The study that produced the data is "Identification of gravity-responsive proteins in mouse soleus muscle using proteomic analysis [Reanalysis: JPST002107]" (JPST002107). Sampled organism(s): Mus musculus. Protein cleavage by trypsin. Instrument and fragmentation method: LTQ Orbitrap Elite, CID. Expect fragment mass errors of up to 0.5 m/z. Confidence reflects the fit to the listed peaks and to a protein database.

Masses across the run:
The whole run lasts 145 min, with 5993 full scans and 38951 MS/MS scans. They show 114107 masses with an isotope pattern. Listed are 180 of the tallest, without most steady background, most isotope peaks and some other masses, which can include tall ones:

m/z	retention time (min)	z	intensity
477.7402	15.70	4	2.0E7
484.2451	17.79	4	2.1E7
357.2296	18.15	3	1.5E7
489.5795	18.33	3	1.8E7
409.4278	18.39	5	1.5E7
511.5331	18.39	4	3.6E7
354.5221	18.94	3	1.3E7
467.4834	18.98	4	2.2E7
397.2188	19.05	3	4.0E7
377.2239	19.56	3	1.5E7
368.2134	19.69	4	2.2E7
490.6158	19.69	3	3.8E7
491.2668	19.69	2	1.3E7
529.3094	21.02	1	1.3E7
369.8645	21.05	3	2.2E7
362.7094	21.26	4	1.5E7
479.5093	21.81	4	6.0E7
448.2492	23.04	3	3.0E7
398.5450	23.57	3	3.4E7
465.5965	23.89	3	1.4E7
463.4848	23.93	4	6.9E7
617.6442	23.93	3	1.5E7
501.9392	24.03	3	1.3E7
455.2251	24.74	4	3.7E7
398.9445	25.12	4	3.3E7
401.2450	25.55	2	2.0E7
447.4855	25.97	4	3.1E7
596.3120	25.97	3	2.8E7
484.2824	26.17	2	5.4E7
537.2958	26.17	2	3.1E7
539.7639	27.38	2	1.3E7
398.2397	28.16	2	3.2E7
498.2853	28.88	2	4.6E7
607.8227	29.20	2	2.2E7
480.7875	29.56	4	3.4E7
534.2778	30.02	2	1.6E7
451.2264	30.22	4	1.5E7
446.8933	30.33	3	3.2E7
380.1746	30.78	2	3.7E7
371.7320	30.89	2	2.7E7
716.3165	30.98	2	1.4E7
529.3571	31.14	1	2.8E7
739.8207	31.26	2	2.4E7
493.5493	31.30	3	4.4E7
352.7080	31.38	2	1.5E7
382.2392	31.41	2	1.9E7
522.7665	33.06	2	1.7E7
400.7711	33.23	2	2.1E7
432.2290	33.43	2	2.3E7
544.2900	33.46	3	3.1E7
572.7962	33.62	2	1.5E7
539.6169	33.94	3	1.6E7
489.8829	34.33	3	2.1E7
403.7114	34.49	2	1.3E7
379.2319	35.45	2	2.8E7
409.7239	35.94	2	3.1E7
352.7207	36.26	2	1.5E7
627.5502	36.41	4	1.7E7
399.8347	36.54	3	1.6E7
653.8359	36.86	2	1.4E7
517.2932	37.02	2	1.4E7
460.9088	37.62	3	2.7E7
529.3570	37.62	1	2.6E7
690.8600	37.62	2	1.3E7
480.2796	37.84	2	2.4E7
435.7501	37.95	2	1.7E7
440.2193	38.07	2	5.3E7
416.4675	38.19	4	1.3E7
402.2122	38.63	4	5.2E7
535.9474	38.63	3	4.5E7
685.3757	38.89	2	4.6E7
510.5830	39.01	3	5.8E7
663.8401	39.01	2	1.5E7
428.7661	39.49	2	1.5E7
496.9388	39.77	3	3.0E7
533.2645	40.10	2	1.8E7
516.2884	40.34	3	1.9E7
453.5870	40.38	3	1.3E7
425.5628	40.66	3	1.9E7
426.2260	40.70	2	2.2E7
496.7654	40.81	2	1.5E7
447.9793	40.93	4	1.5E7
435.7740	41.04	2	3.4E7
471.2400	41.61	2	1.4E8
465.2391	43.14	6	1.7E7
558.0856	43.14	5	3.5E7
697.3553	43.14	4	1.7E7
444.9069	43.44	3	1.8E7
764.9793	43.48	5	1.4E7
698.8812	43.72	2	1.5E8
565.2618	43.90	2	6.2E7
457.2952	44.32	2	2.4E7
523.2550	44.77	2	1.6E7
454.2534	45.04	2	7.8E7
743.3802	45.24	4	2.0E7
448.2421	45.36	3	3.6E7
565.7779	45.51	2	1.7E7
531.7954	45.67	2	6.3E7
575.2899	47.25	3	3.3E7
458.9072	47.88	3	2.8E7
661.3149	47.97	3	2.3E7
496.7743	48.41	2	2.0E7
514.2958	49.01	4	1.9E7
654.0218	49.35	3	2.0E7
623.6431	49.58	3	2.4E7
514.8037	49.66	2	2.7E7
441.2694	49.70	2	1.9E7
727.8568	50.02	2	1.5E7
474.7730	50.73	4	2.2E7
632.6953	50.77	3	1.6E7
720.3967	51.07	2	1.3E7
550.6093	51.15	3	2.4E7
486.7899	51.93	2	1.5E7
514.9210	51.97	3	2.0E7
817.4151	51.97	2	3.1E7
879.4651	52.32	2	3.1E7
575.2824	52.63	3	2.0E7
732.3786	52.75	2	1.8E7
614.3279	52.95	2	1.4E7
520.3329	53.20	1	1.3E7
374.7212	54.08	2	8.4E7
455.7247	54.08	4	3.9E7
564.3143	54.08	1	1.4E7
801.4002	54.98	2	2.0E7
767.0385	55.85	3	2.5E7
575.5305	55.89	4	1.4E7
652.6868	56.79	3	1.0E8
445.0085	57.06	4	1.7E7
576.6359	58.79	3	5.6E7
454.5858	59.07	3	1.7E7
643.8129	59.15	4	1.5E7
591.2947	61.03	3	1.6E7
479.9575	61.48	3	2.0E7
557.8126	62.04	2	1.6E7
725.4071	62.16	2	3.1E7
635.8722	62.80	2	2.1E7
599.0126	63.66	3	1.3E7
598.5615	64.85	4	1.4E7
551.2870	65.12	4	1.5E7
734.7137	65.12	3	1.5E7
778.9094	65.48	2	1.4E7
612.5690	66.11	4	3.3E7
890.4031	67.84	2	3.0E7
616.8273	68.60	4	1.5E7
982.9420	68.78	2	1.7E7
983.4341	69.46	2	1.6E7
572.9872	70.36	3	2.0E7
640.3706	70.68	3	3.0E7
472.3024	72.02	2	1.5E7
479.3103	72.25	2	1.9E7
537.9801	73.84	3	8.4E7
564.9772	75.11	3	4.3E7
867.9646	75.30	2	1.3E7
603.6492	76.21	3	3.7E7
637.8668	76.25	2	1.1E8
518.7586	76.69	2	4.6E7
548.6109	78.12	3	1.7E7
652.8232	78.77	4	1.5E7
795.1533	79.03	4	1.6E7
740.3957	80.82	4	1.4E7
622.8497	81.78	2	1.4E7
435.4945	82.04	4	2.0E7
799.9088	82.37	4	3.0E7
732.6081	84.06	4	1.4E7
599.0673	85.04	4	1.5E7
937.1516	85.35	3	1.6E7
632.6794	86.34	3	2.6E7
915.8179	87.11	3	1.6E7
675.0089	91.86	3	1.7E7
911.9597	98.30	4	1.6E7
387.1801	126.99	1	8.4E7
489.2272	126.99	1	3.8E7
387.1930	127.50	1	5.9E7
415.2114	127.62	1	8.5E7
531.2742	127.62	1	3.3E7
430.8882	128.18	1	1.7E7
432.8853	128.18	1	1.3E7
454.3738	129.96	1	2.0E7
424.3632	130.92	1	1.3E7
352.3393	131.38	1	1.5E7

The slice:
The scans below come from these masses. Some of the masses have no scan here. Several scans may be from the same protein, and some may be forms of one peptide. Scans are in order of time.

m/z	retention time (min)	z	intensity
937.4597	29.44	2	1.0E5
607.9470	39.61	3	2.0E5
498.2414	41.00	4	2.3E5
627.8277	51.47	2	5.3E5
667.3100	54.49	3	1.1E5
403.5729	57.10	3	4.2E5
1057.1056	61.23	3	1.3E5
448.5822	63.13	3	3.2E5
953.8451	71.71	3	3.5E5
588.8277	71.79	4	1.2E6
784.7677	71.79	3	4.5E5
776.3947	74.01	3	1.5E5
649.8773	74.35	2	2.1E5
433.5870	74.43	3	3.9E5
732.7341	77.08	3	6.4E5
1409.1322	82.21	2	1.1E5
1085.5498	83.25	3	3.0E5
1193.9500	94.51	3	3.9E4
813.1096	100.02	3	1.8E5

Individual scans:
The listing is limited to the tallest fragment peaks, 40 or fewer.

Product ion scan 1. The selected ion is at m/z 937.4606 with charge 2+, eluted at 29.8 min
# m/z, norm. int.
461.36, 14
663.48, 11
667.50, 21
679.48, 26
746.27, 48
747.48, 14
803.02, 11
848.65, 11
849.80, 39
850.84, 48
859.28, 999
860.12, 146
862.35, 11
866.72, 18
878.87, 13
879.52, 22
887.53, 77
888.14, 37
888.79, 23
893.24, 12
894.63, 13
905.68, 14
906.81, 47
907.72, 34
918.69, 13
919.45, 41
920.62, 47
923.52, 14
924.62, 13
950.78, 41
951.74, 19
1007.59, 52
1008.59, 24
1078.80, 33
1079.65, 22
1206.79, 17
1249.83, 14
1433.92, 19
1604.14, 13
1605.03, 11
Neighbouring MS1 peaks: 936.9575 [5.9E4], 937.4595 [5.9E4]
Interpreted peaks: no assignments
Plausible peptides: unassigned

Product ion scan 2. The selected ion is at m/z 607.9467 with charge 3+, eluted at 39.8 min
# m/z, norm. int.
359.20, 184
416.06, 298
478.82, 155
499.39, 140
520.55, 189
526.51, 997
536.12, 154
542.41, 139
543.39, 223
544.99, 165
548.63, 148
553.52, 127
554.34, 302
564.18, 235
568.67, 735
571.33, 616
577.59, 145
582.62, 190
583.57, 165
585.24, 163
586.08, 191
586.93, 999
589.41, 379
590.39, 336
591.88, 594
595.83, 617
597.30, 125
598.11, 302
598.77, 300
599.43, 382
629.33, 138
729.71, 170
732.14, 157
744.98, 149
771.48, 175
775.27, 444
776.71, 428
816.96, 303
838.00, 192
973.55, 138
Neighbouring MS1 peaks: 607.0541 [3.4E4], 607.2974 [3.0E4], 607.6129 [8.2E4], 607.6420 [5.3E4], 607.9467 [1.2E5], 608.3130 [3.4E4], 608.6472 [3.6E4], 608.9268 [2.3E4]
Interpreted peaks: no assignments
Plausible peptides: unknown

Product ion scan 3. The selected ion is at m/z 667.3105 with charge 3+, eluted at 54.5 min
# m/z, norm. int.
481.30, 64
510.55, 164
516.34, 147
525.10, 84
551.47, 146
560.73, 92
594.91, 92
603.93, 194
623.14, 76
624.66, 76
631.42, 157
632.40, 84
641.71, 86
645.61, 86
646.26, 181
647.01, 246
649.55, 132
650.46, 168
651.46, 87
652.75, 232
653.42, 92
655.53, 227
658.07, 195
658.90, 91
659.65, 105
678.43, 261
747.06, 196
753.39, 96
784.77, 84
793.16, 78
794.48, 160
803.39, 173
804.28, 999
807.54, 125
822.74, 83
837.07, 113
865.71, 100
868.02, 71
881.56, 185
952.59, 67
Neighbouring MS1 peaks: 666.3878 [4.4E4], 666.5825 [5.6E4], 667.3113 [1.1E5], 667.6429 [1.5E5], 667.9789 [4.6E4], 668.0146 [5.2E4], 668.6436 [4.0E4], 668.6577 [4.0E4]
Interpreted peaks: 481.30 [b8^2+], 516.34 [y5], 525.10 [b9^2+], 551.47 [b10-H2O^2+], 603.93 [b11^2+], 631.42 [y6], 632.40 [y6 iso1], 650.46 [a6], 678.43 [b6], 794.48 [y7], 881.56 [y8], 952.59 [y9]
Plausible peptides:
#1 HDPSLQPWSASYDPGSAK[+57.0215] | 25%
#2 HDPSLQPWSASYD[+57.0215]PGSAK | 5%
Positional isomers that this scan does not fully resolve.
Protein: Carbonic anhydrase 3 (Ca3, P16015), if the peptide is right

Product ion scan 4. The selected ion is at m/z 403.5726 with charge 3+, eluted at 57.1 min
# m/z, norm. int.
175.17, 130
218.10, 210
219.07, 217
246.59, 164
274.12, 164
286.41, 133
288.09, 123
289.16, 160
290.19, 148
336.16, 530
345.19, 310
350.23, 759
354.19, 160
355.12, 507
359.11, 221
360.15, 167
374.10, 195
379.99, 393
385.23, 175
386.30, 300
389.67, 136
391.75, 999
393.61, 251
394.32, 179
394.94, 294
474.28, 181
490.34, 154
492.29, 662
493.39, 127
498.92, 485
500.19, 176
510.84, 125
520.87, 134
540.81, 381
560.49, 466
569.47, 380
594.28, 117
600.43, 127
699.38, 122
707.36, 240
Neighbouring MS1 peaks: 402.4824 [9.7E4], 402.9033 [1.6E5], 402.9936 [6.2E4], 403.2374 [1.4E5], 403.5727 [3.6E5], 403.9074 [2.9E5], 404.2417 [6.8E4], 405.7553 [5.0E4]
Interpreted peaks: 345.19 [y3], 359.11 [b4-H2O or b7^2+], 379.99 [y10^3+], 474.28 [y4-H2O or b9-H2O^2+], 490.34 [y8^2+], 492.29 [y4], 493.39 [y4 iso1], 540.81 [y9^2+], 569.47 [y10^2+]
Plausible peptides:
#1 AGTFKLVFTPK | 99%
Protein: Isocitrate dehydrogenase [NADP], mitochondrial (Idh2, P54071)

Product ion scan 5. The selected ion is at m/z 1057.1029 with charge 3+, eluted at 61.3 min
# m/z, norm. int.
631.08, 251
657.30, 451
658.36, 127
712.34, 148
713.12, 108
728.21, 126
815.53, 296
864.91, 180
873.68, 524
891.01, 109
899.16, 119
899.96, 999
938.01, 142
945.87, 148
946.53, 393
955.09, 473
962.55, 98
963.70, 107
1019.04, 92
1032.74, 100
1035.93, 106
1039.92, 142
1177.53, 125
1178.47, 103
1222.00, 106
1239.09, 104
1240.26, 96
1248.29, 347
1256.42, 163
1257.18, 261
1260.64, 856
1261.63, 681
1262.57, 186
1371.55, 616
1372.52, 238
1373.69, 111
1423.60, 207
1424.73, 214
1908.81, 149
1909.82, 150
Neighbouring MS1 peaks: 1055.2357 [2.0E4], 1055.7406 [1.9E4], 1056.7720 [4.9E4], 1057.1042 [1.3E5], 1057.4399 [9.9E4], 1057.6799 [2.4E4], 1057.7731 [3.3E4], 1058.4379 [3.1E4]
Interpreted peaks: 631.08 [y11^2+], 657.30 [y5], 658.36 [y5 iso1], 712.34 [y12^2+], 728.21 [y6], 815.53 [y7], 873.68 [b16^2+], 945.87 [b17-H2O^2+], 955.09 [b17^2+], 962.55 [y8], 963.70 [y17^2+], 1177.53 [b21^2+], 1239.09 [y22^2+], 1256.42 [b23^2+], 1260.64 [y11], 1261.63 [y11 iso1], 1371.55 [b13], 1372.52 [b13 iso1], 1423.60 [y12], 1424.73 [b26-H2O^2+], 1908.81 [b17], 1909.82 [b17 iso1]
Plausible peptides:
#1 DGPMC[+57.0215]MHDNQGGAPNYYPNSFSAPEQQR selected as M+1 | 55%
#2 DGPMC[+57.0215]MHDNQGGAPN[+0.9840]YYPNSFSAPEQQR | 20%
#3 DGPMC[+57.0215]MHDNQGGAPNYYPN[+0.9840]SFSAPEQQR | 10%
Protein: Catalase (Cat, P24270), if the peptide is right

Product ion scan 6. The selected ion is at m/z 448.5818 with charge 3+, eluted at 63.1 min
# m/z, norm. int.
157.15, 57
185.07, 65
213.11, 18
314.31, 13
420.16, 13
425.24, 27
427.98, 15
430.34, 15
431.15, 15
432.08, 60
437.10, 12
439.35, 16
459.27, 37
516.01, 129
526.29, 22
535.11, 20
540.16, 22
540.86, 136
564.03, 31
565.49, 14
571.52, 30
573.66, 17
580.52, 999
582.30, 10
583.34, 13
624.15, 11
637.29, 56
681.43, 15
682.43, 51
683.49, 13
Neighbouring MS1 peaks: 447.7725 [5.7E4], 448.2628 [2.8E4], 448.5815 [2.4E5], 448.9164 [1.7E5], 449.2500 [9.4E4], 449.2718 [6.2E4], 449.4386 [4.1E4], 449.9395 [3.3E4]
Interpreted peaks: 185.07 [b2], 516.01 [y8^2+], 580.52 [y9^2+], 637.29 [y10^2+]
Plausible peptides:
#1 ALEKELEQ[+0.9840]ARR | 65%
Protein: Cingulin-like protein 1 (Cgnl1, Q6AW69), if the peptide is right

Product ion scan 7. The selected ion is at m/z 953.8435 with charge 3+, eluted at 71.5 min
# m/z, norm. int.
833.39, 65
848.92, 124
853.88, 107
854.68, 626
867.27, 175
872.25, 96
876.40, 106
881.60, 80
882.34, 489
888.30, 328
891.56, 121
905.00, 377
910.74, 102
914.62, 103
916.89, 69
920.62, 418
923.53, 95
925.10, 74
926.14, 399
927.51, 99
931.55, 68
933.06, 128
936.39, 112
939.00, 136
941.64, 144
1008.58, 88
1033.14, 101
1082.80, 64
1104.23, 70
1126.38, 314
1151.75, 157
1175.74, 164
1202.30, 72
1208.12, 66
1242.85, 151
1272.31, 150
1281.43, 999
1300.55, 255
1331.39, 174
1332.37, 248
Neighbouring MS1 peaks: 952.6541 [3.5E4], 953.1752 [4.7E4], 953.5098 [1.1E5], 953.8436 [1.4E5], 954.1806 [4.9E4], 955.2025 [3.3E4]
Interpreted peaks: 876.40 [b9-NH3], 926.14 [b17^2+], 1008.58 [b10], 1126.38 [y21^2+ or b21-H2O^2+], 1281.43 [y24^2+], 1332.37 [y25^2+]
Plausible peptides:
#1 VPTPNVSVVDLTC[+57.0215]RLAKPASYSAITEA | 45%
Protein: Glyceraldehyde-3-phosphate dehydrogenase, testis-specific (Gapdhs, Q64467), if the peptide is right

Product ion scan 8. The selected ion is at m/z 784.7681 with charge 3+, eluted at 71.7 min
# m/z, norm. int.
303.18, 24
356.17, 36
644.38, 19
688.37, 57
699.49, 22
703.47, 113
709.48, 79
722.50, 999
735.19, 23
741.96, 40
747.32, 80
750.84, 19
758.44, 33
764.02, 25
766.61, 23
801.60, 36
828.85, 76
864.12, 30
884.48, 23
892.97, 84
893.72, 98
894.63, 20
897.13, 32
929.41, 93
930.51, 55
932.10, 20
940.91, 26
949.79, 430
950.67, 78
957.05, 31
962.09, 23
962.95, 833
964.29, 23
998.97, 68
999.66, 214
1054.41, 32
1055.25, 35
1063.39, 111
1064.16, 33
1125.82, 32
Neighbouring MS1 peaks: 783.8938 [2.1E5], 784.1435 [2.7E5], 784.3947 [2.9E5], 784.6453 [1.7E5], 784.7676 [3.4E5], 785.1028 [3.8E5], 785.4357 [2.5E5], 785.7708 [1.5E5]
Interpreted peaks: 303.18 [y2], 356.17 [b3], 688.37 [y6], 699.49 [y12^2+], 747.32 [y19^3+], 764.02 [y13^2+], 801.60 [y7], 892.97 [y15^2+], 929.41 [y8], 930.51 [y8 iso1], 949.79 [y16^2+], 998.97 [y17^2+], 1063.39 [y18^2+]
Plausible peptides:
#1 LNQVLEEEQKLVQLGQAEKR | 99%
Protein: Ubiquinone biosynthesis protein COQ9, mitochondrial (Coq9, Q8K1Z0)

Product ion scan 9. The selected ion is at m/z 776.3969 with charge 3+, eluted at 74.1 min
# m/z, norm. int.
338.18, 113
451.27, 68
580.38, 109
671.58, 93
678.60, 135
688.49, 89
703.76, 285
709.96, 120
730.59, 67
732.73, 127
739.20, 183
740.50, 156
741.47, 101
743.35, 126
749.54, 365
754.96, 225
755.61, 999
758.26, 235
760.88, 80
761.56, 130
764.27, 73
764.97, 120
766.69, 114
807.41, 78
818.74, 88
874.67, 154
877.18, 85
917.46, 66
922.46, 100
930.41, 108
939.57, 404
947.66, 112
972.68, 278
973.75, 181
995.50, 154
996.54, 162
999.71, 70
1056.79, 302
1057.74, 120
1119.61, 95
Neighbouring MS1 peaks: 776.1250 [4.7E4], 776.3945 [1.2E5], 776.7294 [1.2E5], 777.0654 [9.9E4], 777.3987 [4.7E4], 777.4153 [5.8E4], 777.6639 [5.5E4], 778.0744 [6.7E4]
Interpreted peaks: no assignments
Plausible peptides: no reliable match

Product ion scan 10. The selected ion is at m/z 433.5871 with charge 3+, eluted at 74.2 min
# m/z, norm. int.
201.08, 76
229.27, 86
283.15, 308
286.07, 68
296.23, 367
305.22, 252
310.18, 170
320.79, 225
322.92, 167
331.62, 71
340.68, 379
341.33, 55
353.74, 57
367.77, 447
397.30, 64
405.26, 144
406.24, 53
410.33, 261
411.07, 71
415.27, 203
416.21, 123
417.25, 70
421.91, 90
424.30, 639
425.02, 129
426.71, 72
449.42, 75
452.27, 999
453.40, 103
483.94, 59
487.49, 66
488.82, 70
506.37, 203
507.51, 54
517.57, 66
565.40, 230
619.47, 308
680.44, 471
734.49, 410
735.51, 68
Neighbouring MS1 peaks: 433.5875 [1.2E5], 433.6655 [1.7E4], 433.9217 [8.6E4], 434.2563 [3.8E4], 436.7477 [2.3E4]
Interpreted peaks: 283.15 [y5^2+], 305.22 [y3], 310.18 [b6^2+], 340.68 [y6^2+], 367.77 [b7^2+], 397.30 [y7^2+], 415.27 [b8-H2O^2+], 424.30 [b8^2+], 449.42 [b4], 452.27 [y4], 453.40 [y4 iso1], 488.82 [b9-H2O^2+], 506.37 [b5], 507.51 [b5 iso1], 565.40 [y5], 619.47 [b6], 680.44 [y6], 734.49 [b7], 735.51 [b7 iso1]
Plausible peptides:
#1 VHLVGIDIFTGK | 99%
Protein: Eukaryotic translation initiation factor 5A-1 (Eif5a, P63242) (or a close relative)

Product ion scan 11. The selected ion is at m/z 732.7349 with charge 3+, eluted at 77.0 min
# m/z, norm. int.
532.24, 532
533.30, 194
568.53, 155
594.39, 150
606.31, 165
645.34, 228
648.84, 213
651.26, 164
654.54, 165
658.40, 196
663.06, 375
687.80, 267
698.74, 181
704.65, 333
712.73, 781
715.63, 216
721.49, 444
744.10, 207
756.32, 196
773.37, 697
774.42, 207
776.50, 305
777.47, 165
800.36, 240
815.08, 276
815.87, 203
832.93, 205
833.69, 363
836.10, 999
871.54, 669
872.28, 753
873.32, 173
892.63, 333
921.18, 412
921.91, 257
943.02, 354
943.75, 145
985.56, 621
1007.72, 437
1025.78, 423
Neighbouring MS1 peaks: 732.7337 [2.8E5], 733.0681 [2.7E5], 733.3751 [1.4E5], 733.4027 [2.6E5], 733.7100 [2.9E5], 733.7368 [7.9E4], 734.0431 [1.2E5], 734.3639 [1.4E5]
Relative to scan 8, the neutral mass is about 156.10 Da lighter. Moved by the same mass, divided by the ion's charge: scan 8's y6 to 532.24 (y5 here), y7 to 645.34 (y6 here), y8 to 773.37 (y7 here), y15^2+ to 815.08 (y14^2+ here), y16^2+ to 871.54 (y15^2+ here).
Interpreted peaks: 532.24 [y5], 533.30 [y5 iso1], 606.31 [b10^2+], 645.34 [y6], 663.06 [b11^2+], 712.73 [b12^2+], 756.32 [y7-NH3], 773.37 [y7], 774.42 [y7 iso1], 776.50 [b13^2+], 815.08 [y14^2+], 832.93 [b14^2+], 871.54 [y15^2+], 921.18 [y16^2+], 985.56 [y9], 1025.78 [b18^2+]
Plausible peptides:
#1 LNQVLEEEQKLVQLGQAEK | 99%
Protein: Ubiquinone biosynthesis protein COQ9, mitochondrial (Coq9, Q8K1Z0)

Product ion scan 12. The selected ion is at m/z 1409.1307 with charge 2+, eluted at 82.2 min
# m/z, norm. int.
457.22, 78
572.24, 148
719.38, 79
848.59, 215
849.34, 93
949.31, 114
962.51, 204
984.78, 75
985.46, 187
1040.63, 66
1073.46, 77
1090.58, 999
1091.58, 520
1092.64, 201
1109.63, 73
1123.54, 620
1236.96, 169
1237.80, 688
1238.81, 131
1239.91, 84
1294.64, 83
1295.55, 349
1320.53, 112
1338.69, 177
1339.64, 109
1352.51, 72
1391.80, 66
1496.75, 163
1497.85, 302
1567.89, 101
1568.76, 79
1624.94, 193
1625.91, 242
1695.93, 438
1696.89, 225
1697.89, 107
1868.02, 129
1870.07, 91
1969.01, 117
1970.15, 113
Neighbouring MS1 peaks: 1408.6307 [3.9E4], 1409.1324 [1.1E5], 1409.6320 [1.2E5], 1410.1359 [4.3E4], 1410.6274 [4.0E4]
Interpreted peaks: 848.59 [y16^2+], 849.34 [b7], 985.46 [y19^2+], 1040.63 [y20-H2O^2+], 1073.46 [y9-NH3], 1090.58 [y9], 1091.58 [y9 iso1], 1237.80 [y10], 1238.81 [y10 iso1], 1294.64 [y24^2+], 1338.69 [y11], 1339.64 [y11 iso1], 1352.51 [y25^2+], 1391.80 [y12-H2O], 1496.75 [y13], 1567.89 [y14], 1568.76 [y14 iso1], 1624.94 [y15], 1625.91 [y15 iso1], 1695.93 [y16], 1696.89 [y16 iso1], 1868.02 [y18], 1969.01 [y19], 1970.15 [y19 iso1]
Plausible peptides:
#1 [+43.0058]-ADDLDFETGDAGASATFPMQC[+57.0215]SALRK | 35%
Protein: Eukaryotic translation initiation factor 5A-1 (Eif5a, P63242), if the peptide is right

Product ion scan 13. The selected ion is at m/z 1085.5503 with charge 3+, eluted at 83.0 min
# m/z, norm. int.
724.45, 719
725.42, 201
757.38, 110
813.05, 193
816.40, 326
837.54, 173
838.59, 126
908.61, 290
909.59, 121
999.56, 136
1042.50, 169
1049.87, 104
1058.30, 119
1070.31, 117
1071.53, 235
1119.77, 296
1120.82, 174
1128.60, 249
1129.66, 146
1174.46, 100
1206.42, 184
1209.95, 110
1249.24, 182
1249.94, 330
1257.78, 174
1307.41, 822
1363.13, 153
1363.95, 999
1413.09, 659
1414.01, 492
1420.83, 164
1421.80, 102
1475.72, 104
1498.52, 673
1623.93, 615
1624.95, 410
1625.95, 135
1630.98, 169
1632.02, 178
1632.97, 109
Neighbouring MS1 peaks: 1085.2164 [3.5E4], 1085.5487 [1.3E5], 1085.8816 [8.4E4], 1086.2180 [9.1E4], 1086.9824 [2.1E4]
Interpreted peaks: no assignments
Plausible peptides: not identified

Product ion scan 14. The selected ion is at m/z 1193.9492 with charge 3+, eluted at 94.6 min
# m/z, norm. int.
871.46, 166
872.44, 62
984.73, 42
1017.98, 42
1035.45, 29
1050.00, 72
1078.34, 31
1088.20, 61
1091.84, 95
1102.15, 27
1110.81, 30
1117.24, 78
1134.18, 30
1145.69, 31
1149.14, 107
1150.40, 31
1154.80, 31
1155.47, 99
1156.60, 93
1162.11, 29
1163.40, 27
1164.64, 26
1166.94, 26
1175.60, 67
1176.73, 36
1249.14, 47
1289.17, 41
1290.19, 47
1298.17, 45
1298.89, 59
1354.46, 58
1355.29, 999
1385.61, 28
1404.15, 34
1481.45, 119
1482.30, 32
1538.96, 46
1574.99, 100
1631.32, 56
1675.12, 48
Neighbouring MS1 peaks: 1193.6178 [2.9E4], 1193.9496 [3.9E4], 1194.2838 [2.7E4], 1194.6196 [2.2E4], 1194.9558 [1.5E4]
Interpreted peaks: 871.46 [y9], 872.44 [y9 iso1], 984.73 [y10], 1035.45 [b20^2+], 1091.84 [b21^2+], 1249.14 [b24^2+], 1298.89 [b25^2+], 1355.29 [b26^2+], 1385.61 [b12], 1481.45 [b29^2+ or b14-H2O], 1574.99 [b31^2+], 1675.12 [b33^2+]
Plausible peptides:
#1 WN[+0.9840]TEDKVSHVSTGGGASLELLEGKVLPGVDALSNV | 50%
Protein: Phosphoglycerate kinase 1 (Pgk1, P09411), if the peptide is right

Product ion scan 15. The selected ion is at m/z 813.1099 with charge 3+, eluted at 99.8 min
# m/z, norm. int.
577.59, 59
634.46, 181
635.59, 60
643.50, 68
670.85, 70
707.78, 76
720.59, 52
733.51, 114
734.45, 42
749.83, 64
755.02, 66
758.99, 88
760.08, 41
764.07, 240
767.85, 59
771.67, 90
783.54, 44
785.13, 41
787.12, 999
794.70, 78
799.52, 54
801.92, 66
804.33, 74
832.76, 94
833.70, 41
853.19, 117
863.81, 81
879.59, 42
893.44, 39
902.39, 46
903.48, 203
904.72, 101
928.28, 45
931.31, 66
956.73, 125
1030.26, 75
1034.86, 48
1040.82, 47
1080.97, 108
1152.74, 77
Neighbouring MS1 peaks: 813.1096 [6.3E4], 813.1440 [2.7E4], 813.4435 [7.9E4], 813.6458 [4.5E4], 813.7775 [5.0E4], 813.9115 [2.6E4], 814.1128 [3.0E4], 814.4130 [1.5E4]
Interpreted peaks: no assignments
Plausible peptides: unknown

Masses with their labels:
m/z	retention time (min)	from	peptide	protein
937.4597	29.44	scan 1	unknown	-
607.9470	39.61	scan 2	unknown	-
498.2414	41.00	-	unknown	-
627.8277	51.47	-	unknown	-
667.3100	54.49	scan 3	HDPSLQPWSASYDPGSAK[+57.0215] (only a guess)	Ca3, if the peptide is right
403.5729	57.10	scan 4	AGTFKLVFTPK	Idh2
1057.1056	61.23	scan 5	DGPMC[+57.0215]MHDNQGGAPNYYPNSFSAPEQQR selected as M+1 (uncertain)	Cat, if the peptide is right
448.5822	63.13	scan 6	ALEKELEQ[+0.9840]ARR (uncertain)	Cgnl1, if the peptide is right
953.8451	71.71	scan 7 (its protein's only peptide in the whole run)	VPTPNVSVVDLTC[+57.0215]RLAKPASYSAITEA (only a guess)	Gapdhs, if the peptide is right (rests on one peptide)
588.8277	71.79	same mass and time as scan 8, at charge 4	LNQVLEEEQKLVQLGQAEKR	Coq9
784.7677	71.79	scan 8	LNQVLEEEQKLVQLGQAEKR	Coq9
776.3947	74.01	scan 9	unknown	-
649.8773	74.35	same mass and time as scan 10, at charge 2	VHLVGIDIFTGK	Eif5a (or a close relative)
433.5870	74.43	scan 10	VHLVGIDIFTGK	Eif5a (or a close relative)
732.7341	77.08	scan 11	LNQVLEEEQKLVQLGQAEK	Coq9
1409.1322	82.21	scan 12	[+43.0058]-ADDLDFETGDAGASATFPMQC[+57.0215]SALRK (only a guess)	Eif5a, if the peptide is right
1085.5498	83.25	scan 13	unknown	-
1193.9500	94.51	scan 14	WN[+0.9840]TEDKVSHVSTGGGASLELLEGKVLPGVDALSNV (uncertain)	Pgk1, if the peptide is right
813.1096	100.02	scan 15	unknown	-

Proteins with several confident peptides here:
- Scans 8 and 11: 2 peptides of Ubiquinone biosynthesis protein COQ9, mitochondrial (Coq9, Q8K1Z0). These scans cover residues 152-171 of its 313 residues.